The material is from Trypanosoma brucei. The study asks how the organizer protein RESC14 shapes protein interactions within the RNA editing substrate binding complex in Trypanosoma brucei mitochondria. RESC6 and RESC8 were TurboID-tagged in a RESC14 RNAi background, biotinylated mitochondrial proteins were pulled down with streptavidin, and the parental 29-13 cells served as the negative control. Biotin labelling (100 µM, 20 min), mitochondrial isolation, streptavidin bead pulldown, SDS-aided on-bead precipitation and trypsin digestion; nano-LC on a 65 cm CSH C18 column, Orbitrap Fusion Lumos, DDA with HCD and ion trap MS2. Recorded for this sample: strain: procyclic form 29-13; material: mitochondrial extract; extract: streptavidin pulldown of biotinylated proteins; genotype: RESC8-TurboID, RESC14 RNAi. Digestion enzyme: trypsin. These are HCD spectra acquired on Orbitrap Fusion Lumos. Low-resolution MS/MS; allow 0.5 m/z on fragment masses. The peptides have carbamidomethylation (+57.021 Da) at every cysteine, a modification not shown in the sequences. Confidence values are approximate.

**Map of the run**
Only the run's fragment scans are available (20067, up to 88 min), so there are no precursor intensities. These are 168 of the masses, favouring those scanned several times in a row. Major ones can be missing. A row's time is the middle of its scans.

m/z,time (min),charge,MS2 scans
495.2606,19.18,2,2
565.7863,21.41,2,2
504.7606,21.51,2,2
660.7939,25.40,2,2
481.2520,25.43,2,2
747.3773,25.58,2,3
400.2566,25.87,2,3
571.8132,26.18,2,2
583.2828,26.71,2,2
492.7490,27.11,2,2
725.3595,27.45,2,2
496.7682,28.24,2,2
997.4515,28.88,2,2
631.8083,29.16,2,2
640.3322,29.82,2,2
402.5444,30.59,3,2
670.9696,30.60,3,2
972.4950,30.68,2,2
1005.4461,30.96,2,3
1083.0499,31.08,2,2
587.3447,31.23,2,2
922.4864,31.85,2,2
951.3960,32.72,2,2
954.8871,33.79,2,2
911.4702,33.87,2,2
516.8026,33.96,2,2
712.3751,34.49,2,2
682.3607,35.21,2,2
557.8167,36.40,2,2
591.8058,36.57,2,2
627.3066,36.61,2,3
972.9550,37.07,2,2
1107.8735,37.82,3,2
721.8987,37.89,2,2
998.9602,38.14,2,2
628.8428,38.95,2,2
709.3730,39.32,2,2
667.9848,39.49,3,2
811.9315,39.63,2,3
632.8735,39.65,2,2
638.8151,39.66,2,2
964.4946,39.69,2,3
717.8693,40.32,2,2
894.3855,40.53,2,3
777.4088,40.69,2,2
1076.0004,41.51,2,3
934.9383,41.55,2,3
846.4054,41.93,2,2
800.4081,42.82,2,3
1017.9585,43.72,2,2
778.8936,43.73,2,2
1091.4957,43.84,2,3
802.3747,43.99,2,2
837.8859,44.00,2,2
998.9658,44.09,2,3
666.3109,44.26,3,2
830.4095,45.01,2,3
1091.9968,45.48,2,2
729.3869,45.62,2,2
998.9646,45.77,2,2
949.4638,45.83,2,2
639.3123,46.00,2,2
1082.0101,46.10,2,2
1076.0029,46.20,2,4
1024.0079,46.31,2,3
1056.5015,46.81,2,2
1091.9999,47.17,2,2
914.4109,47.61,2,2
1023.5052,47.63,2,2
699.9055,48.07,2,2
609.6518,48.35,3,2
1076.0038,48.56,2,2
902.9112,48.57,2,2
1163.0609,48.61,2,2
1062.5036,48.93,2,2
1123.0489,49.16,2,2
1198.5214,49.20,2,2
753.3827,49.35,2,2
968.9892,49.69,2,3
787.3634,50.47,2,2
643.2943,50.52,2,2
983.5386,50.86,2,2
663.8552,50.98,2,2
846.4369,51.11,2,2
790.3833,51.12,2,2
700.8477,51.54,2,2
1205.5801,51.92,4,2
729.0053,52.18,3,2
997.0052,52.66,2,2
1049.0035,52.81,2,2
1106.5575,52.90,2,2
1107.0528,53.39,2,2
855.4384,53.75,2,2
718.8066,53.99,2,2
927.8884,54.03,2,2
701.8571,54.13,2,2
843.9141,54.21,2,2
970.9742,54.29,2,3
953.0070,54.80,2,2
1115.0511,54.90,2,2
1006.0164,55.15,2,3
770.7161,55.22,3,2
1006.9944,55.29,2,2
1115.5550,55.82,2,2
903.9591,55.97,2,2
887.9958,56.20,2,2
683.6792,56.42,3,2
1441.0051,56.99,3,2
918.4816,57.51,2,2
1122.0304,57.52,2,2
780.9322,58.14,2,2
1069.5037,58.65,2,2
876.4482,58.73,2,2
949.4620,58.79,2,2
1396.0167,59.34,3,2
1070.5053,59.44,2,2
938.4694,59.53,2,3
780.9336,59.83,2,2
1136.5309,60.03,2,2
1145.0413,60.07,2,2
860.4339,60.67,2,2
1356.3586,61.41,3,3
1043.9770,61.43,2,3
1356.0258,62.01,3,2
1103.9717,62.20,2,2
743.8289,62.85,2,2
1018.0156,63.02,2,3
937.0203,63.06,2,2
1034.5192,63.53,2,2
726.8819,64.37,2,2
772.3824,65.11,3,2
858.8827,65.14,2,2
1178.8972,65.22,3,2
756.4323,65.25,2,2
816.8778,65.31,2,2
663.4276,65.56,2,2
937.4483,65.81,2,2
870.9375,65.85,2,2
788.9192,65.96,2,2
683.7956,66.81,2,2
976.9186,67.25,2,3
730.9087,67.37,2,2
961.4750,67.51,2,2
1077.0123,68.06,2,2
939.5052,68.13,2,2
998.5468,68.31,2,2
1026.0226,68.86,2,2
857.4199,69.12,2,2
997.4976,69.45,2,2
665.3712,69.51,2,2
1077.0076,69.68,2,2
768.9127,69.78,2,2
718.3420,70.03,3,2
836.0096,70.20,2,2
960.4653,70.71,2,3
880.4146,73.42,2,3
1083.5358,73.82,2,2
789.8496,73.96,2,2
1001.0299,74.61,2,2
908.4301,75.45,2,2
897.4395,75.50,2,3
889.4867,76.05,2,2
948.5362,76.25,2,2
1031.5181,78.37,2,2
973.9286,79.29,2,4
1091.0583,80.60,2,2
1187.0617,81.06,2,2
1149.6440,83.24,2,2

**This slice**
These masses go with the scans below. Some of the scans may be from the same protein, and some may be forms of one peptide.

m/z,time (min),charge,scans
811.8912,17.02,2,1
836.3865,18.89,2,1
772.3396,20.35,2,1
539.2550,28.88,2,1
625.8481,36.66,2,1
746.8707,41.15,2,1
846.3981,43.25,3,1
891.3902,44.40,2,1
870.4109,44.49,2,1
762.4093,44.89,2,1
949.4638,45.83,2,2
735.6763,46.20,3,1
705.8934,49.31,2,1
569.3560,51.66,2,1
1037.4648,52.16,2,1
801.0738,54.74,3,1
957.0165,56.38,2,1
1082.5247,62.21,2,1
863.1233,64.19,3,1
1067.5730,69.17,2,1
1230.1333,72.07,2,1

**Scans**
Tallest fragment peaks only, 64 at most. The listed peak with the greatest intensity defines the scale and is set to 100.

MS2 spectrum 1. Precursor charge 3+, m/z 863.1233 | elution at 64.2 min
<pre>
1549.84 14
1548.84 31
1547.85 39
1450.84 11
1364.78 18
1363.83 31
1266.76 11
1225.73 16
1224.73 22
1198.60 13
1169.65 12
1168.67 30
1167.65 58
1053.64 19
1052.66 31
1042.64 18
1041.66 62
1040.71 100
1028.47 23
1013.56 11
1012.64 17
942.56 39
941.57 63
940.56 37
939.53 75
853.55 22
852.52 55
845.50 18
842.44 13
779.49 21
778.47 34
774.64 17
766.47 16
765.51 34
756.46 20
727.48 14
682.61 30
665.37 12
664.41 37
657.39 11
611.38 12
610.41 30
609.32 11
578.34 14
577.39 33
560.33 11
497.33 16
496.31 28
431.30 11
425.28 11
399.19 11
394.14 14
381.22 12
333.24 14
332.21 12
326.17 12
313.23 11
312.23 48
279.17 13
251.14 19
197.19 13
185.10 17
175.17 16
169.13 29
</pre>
Rank 1: KGVPDLPAYVPSPVDLSSTSPFGTR
Reliability: almost certain, 99%
Annotated peaks: b2-NH3 = 169.13; y1 = 175.17; y3 = 333.24; y5-NH3 = 560.33; y5 = 577.39; y5 isotope = 578.34; b6 = 610.41; b6 isotope = 611.38; y6 = 664.41; y6 isotope = 665.37; y13++ = 682.61; y7 = 765.51; y7 isotope = 766.47; y15++ = 774.64; b8 = 778.47; b8 isotope = 779.49; y8 = 852.52; y8 isotope = 853.55; y9 = 939.53; y9 isotope = 940.56; b9 = 941.57; b9 isotope = 942.56; a10 = 1012.64; b10 = 1040.71; b10 isotope = 1041.66; y10 = 1052.66; y10 isotope = 1053.64; y11 = 1167.65; y11 isotope = 1168.67; b12 = 1224.73; b12 isotope = 1225.73; y12 = 1266.76; y13 = 1363.83; y13 isotope = 1364.78; y14 = 1450.84; y15 = 1547.85; y15 isotope = 1548.84

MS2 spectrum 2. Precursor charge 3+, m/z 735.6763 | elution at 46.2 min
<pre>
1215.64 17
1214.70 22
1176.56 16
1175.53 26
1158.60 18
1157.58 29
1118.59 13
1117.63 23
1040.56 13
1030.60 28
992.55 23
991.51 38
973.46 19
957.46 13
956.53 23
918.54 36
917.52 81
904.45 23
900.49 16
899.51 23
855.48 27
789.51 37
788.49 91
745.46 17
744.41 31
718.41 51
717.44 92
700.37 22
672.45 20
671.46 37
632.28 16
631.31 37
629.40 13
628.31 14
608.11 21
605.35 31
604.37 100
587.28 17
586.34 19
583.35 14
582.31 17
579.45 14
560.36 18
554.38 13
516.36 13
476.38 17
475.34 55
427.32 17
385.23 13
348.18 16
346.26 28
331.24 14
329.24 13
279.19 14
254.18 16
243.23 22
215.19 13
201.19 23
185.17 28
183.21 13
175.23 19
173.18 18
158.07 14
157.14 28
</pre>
Rank 1: KEEEDICSPSLEALEENGR
Reliability: almost certain, 99%
Annotated peaks: y1-H2O = 157.14; y1 = 175.23; y2-NH3 = 215.19; y3-NH3 = 329.24; y3 = 346.26; y4 = 475.34; y4 isotope = 476.38; b10-H2O++ = 579.45; y5-H2O = 586.34; y5 = 604.37; y5 isotope = 605.35; y11++ = 608.11; b5 = 631.31; b5 isotope = 632.28; y6-NH3 or b12-H2O++ = 700.37; y6 = 717.44; y6 isotope = 718.41; b6 = 744.41; b6 isotope = 745.46; y7 = 788.49; y7 isotope = 789.51; y8-H2O = 899.51; b7 = 904.45; y8 = 917.52; y8 isotope = 918.54; b8-H2O = 973.46; b8 = 991.51; b8 isotope = 992.55; y9 = 1030.60; y10 = 1117.63; y10 isotope = 1118.59; b10-H2O = 1157.58; b10-H2O isotope = 1158.60; b10 = 1175.53; b10 isotope = 1176.56; y11 = 1214.70; y11 isotope = 1215.64

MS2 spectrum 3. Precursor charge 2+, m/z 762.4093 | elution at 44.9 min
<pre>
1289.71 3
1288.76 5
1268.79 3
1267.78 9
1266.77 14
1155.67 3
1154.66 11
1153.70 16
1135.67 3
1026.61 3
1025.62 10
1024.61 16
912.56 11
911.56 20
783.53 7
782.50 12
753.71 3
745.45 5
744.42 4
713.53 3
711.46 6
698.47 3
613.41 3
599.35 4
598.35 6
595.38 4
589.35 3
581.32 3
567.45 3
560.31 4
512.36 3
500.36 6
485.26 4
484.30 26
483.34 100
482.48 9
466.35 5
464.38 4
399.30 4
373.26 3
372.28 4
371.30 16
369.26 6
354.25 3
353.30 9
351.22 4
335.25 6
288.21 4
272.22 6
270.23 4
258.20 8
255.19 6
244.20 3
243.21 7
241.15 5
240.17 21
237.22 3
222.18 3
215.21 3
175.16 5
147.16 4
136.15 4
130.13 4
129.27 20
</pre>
Rank 1: EKLEIEALDPNPR
Reliability: almost certain, 99%
Annotated peaks: y1 = 175.16; b2-H2O = 240.17; y2-NH3 = 255.19; b2 = 258.20; y2 = 272.22; b3-H2O = 353.30; y3-NH3 = 369.26; b3 = 371.30; b3 isotope = 372.28; y4-NH3 = 466.35; b4-H2O = 482.48; y4 = 483.34; y4 isotope = 484.30; b4 = 500.36; y5-NH3 = 581.32; b5-H2O = 595.38; y5 = 598.35; b5 = 613.41; y6 = 711.46; y7 = 782.50; y7 isotope = 783.53; y8 = 911.56; y8 isotope = 912.56; y9 = 1024.61; y9 isotope = 1025.62; y10-H2O = 1135.67; y10 = 1153.70; y10 isotope = 1154.66; y11 = 1266.77; y11 isotope = 1267.78

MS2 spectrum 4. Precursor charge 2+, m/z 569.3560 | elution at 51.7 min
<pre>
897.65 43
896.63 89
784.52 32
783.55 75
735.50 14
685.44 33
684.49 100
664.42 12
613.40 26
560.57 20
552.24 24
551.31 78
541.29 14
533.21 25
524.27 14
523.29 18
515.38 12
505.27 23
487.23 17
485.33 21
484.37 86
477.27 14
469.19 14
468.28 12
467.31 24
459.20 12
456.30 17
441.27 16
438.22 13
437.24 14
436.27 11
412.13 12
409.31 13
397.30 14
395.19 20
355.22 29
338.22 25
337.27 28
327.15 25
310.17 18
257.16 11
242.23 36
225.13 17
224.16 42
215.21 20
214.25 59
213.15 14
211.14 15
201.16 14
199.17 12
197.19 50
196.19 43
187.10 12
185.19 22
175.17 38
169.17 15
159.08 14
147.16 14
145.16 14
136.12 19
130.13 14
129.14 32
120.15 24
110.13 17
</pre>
Rank 1: QLLVAEPLVR
Reliability: almost certain, 99%
Annotated peaks: y1 = 175.17; a2 = 214.25; b2-H2O = 224.16; b2 = 242.23; b3-H2O = 337.27; b3 = 355.22; b4-H2O = 436.27; b4-NH3 = 437.24; y4-NH3 = 467.31; y4 = 484.37; y4 isotope = 485.33; precursor-H2O++ = 560.57; y5 = 613.40; y6 = 684.49; y6 isotope = 685.44; y7 = 783.55; y7 isotope = 784.52; y8 = 896.63; y8 isotope = 897.65

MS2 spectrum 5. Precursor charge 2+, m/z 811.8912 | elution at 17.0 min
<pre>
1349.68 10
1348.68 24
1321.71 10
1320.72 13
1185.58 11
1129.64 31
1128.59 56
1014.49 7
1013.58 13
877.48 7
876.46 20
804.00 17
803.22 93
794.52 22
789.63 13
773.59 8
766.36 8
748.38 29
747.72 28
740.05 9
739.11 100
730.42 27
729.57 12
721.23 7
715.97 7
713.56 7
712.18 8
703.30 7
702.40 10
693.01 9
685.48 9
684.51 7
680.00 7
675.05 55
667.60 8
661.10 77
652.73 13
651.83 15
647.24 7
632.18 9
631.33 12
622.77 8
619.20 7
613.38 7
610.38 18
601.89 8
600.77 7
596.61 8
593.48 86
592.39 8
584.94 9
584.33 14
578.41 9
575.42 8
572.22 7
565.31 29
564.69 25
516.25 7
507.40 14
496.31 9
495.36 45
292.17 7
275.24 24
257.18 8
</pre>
Rank 1: RVCNTASSHDGYKK
Reliability: almost certain, 99%
Annotated peaks: y2 = 275.24; y4 = 495.36; y4 isotope = 496.31; b9++ = 507.40; y5-H2O = 592.39; b11++ = 593.48; y5 = 610.38; b5-H2O = 613.38; b5 = 631.33; b12++ = 675.05; b6-NH3 = 685.48; b6 = 702.40; y6-NH3 = 730.42; b13++ = 739.11; precursor-H2O++ = 803.22; b8 = 876.46; b8 isotope = 877.48; b9 = 1013.58; b9 isotope = 1014.49; b10 = 1128.59; b10 isotope = 1129.64; b11 = 1185.58; b12 = 1348.68

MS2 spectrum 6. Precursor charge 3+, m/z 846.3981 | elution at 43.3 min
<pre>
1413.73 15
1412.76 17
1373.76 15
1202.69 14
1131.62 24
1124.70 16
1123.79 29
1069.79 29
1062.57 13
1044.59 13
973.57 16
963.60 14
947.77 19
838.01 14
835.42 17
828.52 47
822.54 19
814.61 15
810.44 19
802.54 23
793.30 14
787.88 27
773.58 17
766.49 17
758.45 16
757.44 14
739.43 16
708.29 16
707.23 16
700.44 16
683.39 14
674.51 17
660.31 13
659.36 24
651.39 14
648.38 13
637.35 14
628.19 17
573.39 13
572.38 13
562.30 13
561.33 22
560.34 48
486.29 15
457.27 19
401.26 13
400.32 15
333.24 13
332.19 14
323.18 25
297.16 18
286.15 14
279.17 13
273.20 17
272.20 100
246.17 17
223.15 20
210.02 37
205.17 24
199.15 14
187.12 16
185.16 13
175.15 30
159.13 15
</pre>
Rank 1: TPSNPFSFGASAGNASASGEKDNAPR
Reliability: almost certain, 99%
Annotated peaks: y1 = 175.15; b2 = 199.15; y2 = 272.20; b3 = 286.15; b4 = 400.32; y4 = 457.27; y5 = 572.38; y6-NH3 = 683.39; y6 = 700.44; y16++ = 766.49; y20++ = 947.77; y9 = 973.57; y10 = 1044.59; y22++ = 1069.79; y11 = 1131.62; y12 = 1202.69; y14 = 1373.76

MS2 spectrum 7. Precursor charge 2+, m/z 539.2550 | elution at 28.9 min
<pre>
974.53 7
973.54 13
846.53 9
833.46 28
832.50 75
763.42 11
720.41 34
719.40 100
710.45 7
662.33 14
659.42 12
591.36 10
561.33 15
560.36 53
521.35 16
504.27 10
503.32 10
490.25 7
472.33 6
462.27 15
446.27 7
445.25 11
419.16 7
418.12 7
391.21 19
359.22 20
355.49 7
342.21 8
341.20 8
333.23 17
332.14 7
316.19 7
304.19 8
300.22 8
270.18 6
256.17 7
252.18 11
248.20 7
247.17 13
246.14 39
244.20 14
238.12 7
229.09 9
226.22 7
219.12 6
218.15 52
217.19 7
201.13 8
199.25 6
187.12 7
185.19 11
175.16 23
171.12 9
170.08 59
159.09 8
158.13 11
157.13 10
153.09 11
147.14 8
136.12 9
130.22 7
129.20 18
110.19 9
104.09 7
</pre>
Rank 1: NMLGAEEGTR
Reliability: almost certain, 99%
Annotated peaks: Imm-M = 104.09; y1-H2O = 157.13; y1-NH3 = 158.13; y1 = 175.16; a2 = 218.15; b2-NH3 = 229.09; b2 = 246.14; y3-NH3 = 316.19; y3 = 333.23; b3-H2O = 341.20; b3 = 359.22; y4-NH3 = 445.25; y4 = 462.27; y5 = 591.36; y6 = 662.33; y7 = 719.40; y7 isotope = 720.41; y8 = 832.50; y8 isotope = 833.46

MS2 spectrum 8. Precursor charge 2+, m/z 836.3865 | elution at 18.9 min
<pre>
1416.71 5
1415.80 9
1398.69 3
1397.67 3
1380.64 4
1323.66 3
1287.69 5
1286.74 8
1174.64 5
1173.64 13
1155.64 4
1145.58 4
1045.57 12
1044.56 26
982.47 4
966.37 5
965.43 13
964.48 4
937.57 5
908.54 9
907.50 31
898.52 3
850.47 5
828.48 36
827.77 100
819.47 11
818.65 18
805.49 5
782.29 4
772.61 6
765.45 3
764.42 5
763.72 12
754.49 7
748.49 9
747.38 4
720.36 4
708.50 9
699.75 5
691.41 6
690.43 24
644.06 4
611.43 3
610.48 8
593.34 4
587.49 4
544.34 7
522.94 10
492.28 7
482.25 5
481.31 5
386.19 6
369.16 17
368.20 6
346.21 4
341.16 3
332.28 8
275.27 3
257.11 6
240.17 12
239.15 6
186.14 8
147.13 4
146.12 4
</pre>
Rank 1: QQELEHGCPTCGKK
Reliability: almost certain, 99%
Annotated peaks: y1 = 147.13; b2-H2O = 239.15; b2-NH3 = 240.17; b2 = 257.11; y2 = 275.27; y3 = 332.28; b3-H2O = 368.20; b3-NH3 = 369.16; b3 = 386.19; b4-H2O = 481.31; y4 = 492.28; y9++ = 522.94; y10++ = 587.49; y5 = 593.34; b5-H2O = 610.48; y11++ = 644.06; y6 = 690.43; y6 isotope = 691.41; y12++ = 708.50; b6-H2O = 747.38; b6-NH3 = 748.49; y13-H2O++ or b13++ = 763.72; b6 = 765.45; y13++ = 772.61; b7-NH3 = 805.49; precursor-H2O++ = 827.77; y7 = 850.47; y8 = 907.50; y8 isotope = 908.54; b8-H2O = 964.48; b8-NH3 = 965.43; b8-NH3 isotope = 966.37; b8 = 982.47; y9 = 1044.56; y9 isotope = 1045.57; y10-H2O = 1155.64; y10 = 1173.64; y10 isotope = 1174.64; y11 = 1286.74; y11 isotope = 1287.69; b11-NH3 = 1323.66; b12-NH3 = 1380.64; y12 = 1415.80; y12 isotope = 1416.71

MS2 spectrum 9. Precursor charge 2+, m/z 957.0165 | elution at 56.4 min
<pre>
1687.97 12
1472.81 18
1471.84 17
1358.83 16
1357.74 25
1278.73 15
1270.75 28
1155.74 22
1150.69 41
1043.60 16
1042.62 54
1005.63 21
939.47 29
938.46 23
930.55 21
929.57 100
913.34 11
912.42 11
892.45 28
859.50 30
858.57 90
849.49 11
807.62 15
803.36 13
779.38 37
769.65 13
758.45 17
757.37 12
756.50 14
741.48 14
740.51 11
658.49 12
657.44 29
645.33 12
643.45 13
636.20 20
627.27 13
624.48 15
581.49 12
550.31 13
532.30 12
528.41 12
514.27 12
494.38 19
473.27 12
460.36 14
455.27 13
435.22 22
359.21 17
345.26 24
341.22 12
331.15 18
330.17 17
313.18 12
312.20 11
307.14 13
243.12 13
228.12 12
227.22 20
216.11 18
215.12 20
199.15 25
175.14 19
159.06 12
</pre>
Rank 1: IISQNSDLIAPMAVDAVR
Reliability: almost certain, 99%
Annotated peaks: y1 = 175.14; a2 = 199.15; b2 = 227.22; y3 = 345.26; y4 = 460.36; a5 = 528.41; b6 = 643.45; b7-H2O = 740.51; b7-NH3 = 741.48; b7 = 758.45; y8 = 858.57; y8 isotope = 859.50; y9 = 929.57; y9 isotope = 930.55; y10 = 1042.62; y10 isotope = 1043.60; y11 = 1155.74; y12 = 1270.75; y13 = 1357.74; y13 isotope = 1358.83; y14 = 1471.84; y14 isotope = 1472.81

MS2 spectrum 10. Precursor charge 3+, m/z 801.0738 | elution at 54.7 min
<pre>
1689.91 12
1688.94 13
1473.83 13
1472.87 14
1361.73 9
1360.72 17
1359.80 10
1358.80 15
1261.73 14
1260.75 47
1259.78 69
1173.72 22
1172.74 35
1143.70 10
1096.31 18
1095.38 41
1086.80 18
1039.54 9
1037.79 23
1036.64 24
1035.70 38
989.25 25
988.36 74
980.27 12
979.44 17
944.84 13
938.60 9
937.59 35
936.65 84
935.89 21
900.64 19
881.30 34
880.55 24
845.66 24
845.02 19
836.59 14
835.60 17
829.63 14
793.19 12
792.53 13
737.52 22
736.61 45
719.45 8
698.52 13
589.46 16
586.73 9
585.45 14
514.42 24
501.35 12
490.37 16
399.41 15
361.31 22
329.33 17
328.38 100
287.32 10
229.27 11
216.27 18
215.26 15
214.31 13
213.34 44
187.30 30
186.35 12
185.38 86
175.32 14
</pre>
Rank 1: VLDVSQASENVSHVTVFVEGER
Reliability: almost certain, 99%
Annotated peaks: y1 = 175.32; a2 = 185.38; b2 = 213.34; y2-NH3 = 287.32; b3 = 328.38; y3 = 361.31; a4 = 399.41; y4 = 490.37; b5 = 514.42; y5 = 589.46; y6-NH3 = 719.45; y6 = 736.61; y6 isotope = 737.52; y14-H2O++ = 792.53; y7 = 835.60; y15++ = 845.02; y16++ = 880.55; y8 = 936.65; y8 isotope = 937.59; y17++ = 944.84; y18++ = 988.36; y9 = 1035.70; y9 isotope = 1036.64; y20++ = 1095.38; y10 = 1172.74; y10 isotope = 1173.72; y11 = 1259.78; y11 isotope = 1260.75; y12 = 1358.80; y12 isotope = 1359.80; y13 = 1472.87; y13 isotope = 1473.83; y15 = 1688.94; y15 isotope = 1689.91

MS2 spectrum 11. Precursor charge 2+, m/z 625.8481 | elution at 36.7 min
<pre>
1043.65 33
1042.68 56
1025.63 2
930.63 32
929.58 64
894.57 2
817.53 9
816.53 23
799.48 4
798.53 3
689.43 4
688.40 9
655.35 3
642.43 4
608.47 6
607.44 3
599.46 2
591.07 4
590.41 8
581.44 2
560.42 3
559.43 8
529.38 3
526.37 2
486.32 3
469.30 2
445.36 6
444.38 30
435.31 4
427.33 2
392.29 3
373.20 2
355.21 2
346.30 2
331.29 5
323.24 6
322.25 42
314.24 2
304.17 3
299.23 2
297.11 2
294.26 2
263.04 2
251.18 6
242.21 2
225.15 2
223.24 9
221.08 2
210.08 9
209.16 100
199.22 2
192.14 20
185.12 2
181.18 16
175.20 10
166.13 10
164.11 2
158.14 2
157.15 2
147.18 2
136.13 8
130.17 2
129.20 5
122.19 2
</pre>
Rank 1: AHILQEDIGVR
Reliability: almost certain, 99%
Annotated peaks: y1-H2O = 157.15; y1 = 175.20; a2 = 181.18; b2-NH3 = 192.14; b2 = 209.16; a3 = 294.26; b3-H2O = 304.17; y3-NH3 = 314.24; b3 = 322.25; y3 = 331.29; y4-NH3 = 427.33; b4 = 435.31; y4 = 444.38; y4 isotope = 445.36; y5 = 559.43; y5 isotope = 560.42; y10++ = 590.41; y6 = 688.40; y6 isotope = 689.43; y7-H2O = 798.53; y7-NH3 = 799.48; y7 = 816.53; y7 isotope = 817.53; y8 = 929.58; y8 isotope = 930.63; y9-NH3 = 1025.63; y9 = 1042.68; y9 isotope = 1043.65

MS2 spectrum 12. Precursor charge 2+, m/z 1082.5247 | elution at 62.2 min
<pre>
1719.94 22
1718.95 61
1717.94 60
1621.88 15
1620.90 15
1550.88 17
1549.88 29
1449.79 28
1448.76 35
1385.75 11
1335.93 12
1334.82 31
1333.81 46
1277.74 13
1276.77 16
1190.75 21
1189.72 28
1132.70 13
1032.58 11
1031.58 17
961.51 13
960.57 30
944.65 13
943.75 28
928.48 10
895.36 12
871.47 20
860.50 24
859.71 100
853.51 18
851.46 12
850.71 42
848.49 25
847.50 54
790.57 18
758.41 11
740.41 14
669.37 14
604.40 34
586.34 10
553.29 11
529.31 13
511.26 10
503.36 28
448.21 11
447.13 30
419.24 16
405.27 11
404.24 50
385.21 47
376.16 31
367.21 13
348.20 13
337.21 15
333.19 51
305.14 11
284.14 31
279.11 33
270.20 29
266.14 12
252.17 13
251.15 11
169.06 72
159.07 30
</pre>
Rank 1: no confident match

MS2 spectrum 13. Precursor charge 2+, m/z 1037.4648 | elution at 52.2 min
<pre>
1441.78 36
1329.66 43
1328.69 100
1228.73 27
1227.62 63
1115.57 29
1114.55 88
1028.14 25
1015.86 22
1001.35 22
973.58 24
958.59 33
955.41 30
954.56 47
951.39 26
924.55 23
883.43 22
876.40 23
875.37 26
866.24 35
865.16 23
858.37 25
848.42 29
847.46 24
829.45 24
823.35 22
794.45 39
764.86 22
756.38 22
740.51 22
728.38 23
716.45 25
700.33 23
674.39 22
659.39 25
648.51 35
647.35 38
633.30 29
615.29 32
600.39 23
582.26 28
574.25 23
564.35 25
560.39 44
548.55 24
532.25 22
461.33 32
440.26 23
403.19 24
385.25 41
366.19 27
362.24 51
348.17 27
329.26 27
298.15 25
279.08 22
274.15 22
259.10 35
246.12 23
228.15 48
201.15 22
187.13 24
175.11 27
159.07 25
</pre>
Rank 1: SGEEETLTLCCFGEVSQK
Reliability: almost certain, 99%
Annotated peaks: a3 = 246.12; b3 = 274.15; y3 = 362.24; b4-H2O = 385.25; b4 = 403.19; y4 = 461.33; b5 = 532.25; b6-H2O = 615.29; b6 = 633.30; y6 = 647.35; b7-H2O = 728.38; y7 = 794.45; b8-H2O = 829.45; b8 = 847.46; y8 = 954.56; y8 isotope = 955.41; y9 = 1114.55; y9 isotope = 1115.57; y10 = 1227.62; y10 isotope = 1228.73; y11 = 1328.69; y11 isotope = 1329.66; y12 = 1441.78

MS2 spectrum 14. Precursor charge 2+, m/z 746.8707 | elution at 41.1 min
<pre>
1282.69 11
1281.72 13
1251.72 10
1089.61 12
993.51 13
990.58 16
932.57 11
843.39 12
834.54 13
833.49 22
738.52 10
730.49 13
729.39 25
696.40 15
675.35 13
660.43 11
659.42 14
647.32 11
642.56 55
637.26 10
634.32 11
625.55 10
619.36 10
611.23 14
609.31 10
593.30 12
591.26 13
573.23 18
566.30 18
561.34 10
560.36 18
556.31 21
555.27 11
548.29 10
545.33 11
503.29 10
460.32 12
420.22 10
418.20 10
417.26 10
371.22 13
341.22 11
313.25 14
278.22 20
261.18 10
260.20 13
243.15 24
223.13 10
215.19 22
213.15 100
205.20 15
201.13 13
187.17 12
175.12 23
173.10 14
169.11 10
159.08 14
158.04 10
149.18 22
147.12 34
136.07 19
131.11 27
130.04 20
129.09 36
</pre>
Rank 1: LEGNFVHSTMVMK
Reliability: almost certain, 99%
Annotated peaks: y1-H2O = 129.09; y1 = 147.12; a2 = 215.19; b2 = 243.15; y2-H2O = 260.20; y2 = 278.22; y7++ = 417.26; b5 = 561.34; y5 = 609.31; y6 = 696.40; y7 = 833.49; y7 isotope = 834.54; y8 = 932.57

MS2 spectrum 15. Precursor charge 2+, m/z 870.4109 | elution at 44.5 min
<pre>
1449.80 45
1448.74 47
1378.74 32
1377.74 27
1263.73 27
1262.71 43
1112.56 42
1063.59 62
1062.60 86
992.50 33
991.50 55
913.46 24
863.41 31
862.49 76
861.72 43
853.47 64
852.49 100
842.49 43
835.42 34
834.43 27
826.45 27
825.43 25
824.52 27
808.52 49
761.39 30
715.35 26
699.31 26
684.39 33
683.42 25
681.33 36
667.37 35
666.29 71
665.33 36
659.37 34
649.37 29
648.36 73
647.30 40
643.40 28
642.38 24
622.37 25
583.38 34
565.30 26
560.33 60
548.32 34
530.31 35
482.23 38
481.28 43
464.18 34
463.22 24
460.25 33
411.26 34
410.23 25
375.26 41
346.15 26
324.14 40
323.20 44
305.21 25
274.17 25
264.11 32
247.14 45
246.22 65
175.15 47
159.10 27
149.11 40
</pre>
Rank 1: QYADSLAETSALDEAR
Reliability: almost certain, 99%
Annotated peaks: y1 = 175.15; y2 = 246.22; a2 = 264.11; b2-H2O = 274.17; b3-NH3 = 346.15; y3 = 375.26; b4-H2O = 460.25; b5 = 565.30; y7 = 761.39; precursor-H2O++ = 861.72; y8 = 862.49; y8 isotope = 863.41; y9 = 991.50; y9 isotope = 992.50; y10 = 1062.60; y10 isotope = 1063.59; y12 = 1262.71; y12 isotope = 1263.73; y13 = 1377.74; y14 = 1448.74; y14 isotope = 1449.80

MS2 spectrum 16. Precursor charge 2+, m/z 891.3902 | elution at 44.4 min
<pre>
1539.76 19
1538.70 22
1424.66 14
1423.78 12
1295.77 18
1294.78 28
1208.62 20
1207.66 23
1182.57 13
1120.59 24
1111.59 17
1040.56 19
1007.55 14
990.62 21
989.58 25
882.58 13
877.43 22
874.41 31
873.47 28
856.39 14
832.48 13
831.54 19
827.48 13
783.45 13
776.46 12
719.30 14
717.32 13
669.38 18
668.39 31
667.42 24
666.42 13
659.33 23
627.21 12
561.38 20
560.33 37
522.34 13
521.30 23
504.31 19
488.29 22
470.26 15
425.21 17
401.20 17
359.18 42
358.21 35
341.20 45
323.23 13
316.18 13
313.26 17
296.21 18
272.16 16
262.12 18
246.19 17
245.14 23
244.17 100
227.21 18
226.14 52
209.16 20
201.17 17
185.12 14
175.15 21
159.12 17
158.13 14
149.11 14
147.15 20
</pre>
Rank 1: DKDESSMSAYFYNPK
Reliability: almost certain, 99%
Annotated peaks: y1 = 147.15; b2-H2O or y2-H2O = 226.14; y2 or b2 = 244.17; b3-H2O = 341.20; y3 = 358.21; b3 = 359.18; b4-H2O = 470.26; b4 = 488.29; y4-NH3 = 504.31; y4 = 521.30; y5 = 668.39; y5 isotope = 669.38; y6 = 831.54; precursor-H2O++ = 882.58; y8 = 989.58; y9 = 1120.59; y10 = 1207.66; y10 isotope = 1208.62; y12 = 1423.78; b12 = 1424.66; y13 or b13 = 1538.70

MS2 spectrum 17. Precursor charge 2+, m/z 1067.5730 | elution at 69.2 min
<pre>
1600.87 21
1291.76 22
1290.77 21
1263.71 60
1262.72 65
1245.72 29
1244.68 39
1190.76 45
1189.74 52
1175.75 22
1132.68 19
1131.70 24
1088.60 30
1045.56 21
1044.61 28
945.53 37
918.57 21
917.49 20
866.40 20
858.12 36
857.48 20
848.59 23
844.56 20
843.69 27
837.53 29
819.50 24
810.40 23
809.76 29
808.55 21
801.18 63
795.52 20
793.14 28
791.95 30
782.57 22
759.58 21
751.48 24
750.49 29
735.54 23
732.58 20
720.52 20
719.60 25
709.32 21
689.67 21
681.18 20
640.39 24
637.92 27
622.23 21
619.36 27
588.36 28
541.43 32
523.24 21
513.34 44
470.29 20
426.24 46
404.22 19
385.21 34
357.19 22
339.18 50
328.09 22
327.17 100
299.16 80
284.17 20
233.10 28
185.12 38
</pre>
Rank 1: YYVSPVVHVSMPTGTLAVIT
Reliability: almost certain, 99%
Annotated peaks: y2 = 233.10; a2 = 299.16; b2 = 327.17; b3 = 426.24; b4 = 513.34; b6 = 709.32; b14++ = 759.58; b7 = 808.55; a8 = 917.49; b8 = 945.53; b9 = 1044.61; b9 isotope = 1045.56; b10 = 1131.70; b10 isotope = 1132.68; y12 = 1189.74; y12 isotope = 1190.76; b11-H2O = 1244.68; b11-H2O isotope = 1245.72; b11 = 1262.72; b11 isotope = 1263.71; b15-H2O = 1600.87

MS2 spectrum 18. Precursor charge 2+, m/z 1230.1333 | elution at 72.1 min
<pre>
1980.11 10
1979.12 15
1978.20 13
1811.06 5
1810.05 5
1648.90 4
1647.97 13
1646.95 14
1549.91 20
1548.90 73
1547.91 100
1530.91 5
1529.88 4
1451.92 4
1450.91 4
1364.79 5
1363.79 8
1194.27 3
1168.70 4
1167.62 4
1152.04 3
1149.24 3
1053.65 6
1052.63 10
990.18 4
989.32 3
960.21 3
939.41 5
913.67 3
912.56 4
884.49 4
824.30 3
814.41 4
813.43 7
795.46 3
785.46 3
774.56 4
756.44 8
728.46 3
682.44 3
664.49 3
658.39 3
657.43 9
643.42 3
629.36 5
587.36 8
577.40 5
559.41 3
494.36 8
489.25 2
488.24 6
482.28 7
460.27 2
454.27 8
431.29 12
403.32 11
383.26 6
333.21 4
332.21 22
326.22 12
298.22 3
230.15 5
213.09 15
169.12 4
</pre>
Against scan 1, this peptide measures about 128.10 Da lighter. The peaks in common include scan 1's y9, y10, y11, y13, y13++, y14, y15 and y15++. Moved by the same mass: that scan's b6 to 482.28 (b5 here), b9 to 813.43 (b8 here), b10 to 912.56 (b9 here).
Rank 1: GVPDLPAYVPSPVDLSSTSPFGTR
Reliability: almost certain, 99%
Annotated peaks: a5 = 454.27; b5 = 482.28; y5-H2O = 559.41; y5 = 577.40; y6 = 664.49; y13++ = 682.44; y15++ = 774.56; a8 = 785.46; b8-H2O = 795.46; b8 = 813.43; b8 isotope = 814.41; a9 = 884.49; b9 = 912.56; b9 isotope = 913.67; y9 = 939.41; y10 = 1052.63; y10 isotope = 1053.65; y11 = 1167.62; y13 = 1363.79; y13 isotope = 1364.79; y14 = 1450.91; y14 isotope = 1451.92; y15-H2O = 1529.88; y15-NH3 = 1530.91; y15 = 1547.91; y15 isotope = 1548.90; y16 = 1646.95; y16 isotope = 1647.97; y17 = 1810.05; y17 isotope = 1811.06; y19 = 1978.20; y19 isotope = 1979.12; b20 = 1980.11

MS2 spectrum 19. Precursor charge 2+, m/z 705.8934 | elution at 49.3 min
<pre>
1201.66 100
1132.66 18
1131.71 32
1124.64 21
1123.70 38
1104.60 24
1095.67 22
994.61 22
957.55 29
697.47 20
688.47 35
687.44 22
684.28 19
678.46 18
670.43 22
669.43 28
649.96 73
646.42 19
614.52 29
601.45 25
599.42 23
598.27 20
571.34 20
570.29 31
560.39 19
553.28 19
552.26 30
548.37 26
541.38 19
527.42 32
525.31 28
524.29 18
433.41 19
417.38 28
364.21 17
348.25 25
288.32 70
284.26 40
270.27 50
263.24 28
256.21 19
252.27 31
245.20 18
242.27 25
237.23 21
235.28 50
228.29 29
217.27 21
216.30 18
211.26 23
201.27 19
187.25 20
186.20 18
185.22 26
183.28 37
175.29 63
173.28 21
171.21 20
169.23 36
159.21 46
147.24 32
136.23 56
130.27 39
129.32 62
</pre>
Rank 1: YVTFVLRDEIR
Reliability: almost certain, 98%
Annotated peaks: y1 = 175.29; a2 = 235.28; b2-H2O = 245.20; b2 = 263.24; y2-H2O = 270.27; y2 = 288.32; b3 = 364.21; y3 = 417.38; y5 = 688.47; b8 = 994.61; b9 = 1123.70; b9 isotope = 1124.64

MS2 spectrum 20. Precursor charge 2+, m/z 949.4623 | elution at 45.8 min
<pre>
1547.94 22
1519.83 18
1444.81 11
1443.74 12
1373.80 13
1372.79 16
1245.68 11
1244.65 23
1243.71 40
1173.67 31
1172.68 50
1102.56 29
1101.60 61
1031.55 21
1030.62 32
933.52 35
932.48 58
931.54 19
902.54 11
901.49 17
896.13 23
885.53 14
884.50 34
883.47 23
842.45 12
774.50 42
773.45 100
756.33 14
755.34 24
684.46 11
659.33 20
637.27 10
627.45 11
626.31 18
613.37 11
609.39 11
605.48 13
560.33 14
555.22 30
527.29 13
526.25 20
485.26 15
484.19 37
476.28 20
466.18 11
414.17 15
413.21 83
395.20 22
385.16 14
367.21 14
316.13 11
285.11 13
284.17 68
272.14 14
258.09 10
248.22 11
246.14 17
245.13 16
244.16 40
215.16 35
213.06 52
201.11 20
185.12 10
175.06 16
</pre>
Rank 1: EIPDAEAAAEQPAEDLTK
Reliability: almost certain, 99%
Annotated peaks: a2 = 215.16; y2 = 248.22; y4 = 476.28; b5 = 526.25; y5 = 605.48; b6-H2O = 637.27; y6-NH3 = 659.33; y7 = 773.45; y7 isotope = 774.50; y8-H2O = 883.47; y8 = 901.49; y8 isotope = 902.54; y9 = 1030.62; y9 isotope = 1031.55; y10 = 1101.60; y10 isotope = 1102.56; y11 = 1172.68; y11 isotope = 1173.67; y12 = 1243.71; y12 isotope = 1244.65; y13 = 1372.79; y13 isotope = 1373.80; y14 = 1443.74; y14 isotope = 1444.81; b15-H2O = 1519.83

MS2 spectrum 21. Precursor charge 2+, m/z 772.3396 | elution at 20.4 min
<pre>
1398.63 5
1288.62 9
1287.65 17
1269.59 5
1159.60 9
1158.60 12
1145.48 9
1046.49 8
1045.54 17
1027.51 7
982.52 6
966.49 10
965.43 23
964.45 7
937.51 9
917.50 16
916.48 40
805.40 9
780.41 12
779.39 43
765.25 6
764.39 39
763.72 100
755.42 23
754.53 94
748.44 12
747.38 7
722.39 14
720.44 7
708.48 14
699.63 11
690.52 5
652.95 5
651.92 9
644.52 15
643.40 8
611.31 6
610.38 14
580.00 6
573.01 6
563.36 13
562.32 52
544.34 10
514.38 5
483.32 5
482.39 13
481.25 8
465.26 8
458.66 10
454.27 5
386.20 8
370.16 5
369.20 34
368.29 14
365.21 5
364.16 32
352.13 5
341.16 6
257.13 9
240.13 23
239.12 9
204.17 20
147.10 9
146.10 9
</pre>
Compared with scan 8, the neutral mass is about 128.09 Da lighter. The peaks in common include that scan's b2, b3 and b8. Moved by the same mass: that scan's y3 to 204.17 (y2 here), y4 to 364.16 (y3 here), y5 to 465.26 (y4 here), y6 to 562.32 (y5 here), y7 to 722.39 (y6 here).
Rank 1: QQELEHGCPTCGK
Reliability: almost certain, 99%
Annotated peaks: y2 = 204.17; b2-H2O = 239.12; b2-NH3 = 240.13; b2 = 257.13; y3 = 364.16; y3 isotope = 365.21; b3-H2O = 368.29; b3-NH3 = 369.20; b3-NH3 isotope = 370.16; b3 = 386.20; y4 = 465.26; b4-H2O = 481.25; b4-NH3 = 482.39; b4-NH3 isotope = 483.32; y9-H2O++ = 514.38; y5-H2O = 544.34; y5 = 562.32; y5 isotope = 563.36; y10++ = 580.00; b5-H2O = 610.38; y11++ = 644.52; y12-H2O++ or b12++ = 699.63; y12++ = 708.48; y6 = 722.39; b6-H2O = 747.38; b6-NH3 = 748.44; precursor-H2O++ = 763.72; y7 = 779.39; y7 isotope = 780.41; b7-NH3 = 805.40; y8 = 916.48; y8 isotope = 917.50; b8-H2O = 964.45; b8-NH3 = 965.43; b8-NH3 isotope = 966.49; b8 = 982.52; y9-H2O = 1027.51; y9 = 1045.54; y9 isotope = 1046.49; y10 = 1158.60; y10 isotope = 1159.60; y11-H2O = 1269.59; y11 = 1287.65; y11 isotope = 1288.62; y12-NH3 = 1398.63

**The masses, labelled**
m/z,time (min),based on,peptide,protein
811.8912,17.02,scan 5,RVCNTASSHDGYKK,Tb03.5L5.480
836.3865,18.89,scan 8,QQELEHGCPTCGKK,RNA editing complex protein MP63 (Q38AE3)
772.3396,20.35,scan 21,QQELEHGCPTCGK,RNA editing complex protein MP63 (Q38AE3)
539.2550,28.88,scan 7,NMLGAEEGTR,Tb03.5L5.480
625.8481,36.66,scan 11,AHILQEDIGVR,Tb03.5L5.480
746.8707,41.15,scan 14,LEGNFVHSTMVMK,RNA editing complex protein MP63 (Q38AE3)
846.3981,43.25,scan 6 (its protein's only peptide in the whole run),TPSNPFSFGASAGNASASGEKDNAPR,Tb03.3K10.170 (rests on one peptide)
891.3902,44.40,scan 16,DKDESSMSAYFYNPK,Tb03.48K5.910
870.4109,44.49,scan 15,QYADSLAETSALDEAR,Tb08.12O16.140
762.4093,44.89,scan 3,EKLEIEALDPNPR,Tb03.5L5.480
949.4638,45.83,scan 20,EIPDAEAAAEQPAEDLTK,Tb03.5L5.480
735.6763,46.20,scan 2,KEEEDICSPSLEALEENGR,Tb03.5L5.480
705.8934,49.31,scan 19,YVTFVLRDEIR,Tb03.5L5.480
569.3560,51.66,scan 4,QLLVAEPLVR,Tb08.12O16.140
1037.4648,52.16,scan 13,SGEEETLTLCCFGEVSQK,RNA editing complex protein MP63 (Q38AE3)
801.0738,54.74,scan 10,VLDVSQASENVSHVTVFVEGER,RNA editing complex protein MP63 (Q38AE3)
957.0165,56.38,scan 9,IISQNSDLIAPMAVDAVR,T-complex protein 1 subunit delta (Q38CD4)
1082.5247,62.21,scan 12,unknown,-
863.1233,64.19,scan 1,KGVPDLPAYVPSPVDLSSTSPFGTR,RNA editing complex protein MP63 (Q38AE3)
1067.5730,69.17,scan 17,YYVSPVVHVSMPTGTLAVIT,RNA editing complex protein MP63 (Q38AE3)
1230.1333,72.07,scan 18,GVPDLPAYVPSPVDLSSTSPFGTR,RNA editing complex protein MP63 (Q38AE3)

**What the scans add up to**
- Scans 1, 8, 10, 13, 14, 17, 18 and 21: 8 peptides of RNA editing complex protein MP63 (Tb10.6k15.2310, Q38AE3). These scans cover residues 164-176, 403-416, 447-471, 499-538 and 568-587 of its 587 residues.
- Scans 2, 3, 5, 7, 11, 19 and 20: 7 peptides of Paraflagellar rod protein (Tb03.5L5.480, Q580U4). These scans cover residues 31-44, 100-118, 140-150, 397-406, 435-445, 727-739 and 1555-1572 of its 2128 residues.
- Scans 4 and 15: 2 peptides of Uncharacterized protein (Tb08.12O16.140, Q57YH2). These scans cover residues 41-56 and 160-169 of its 355 residues.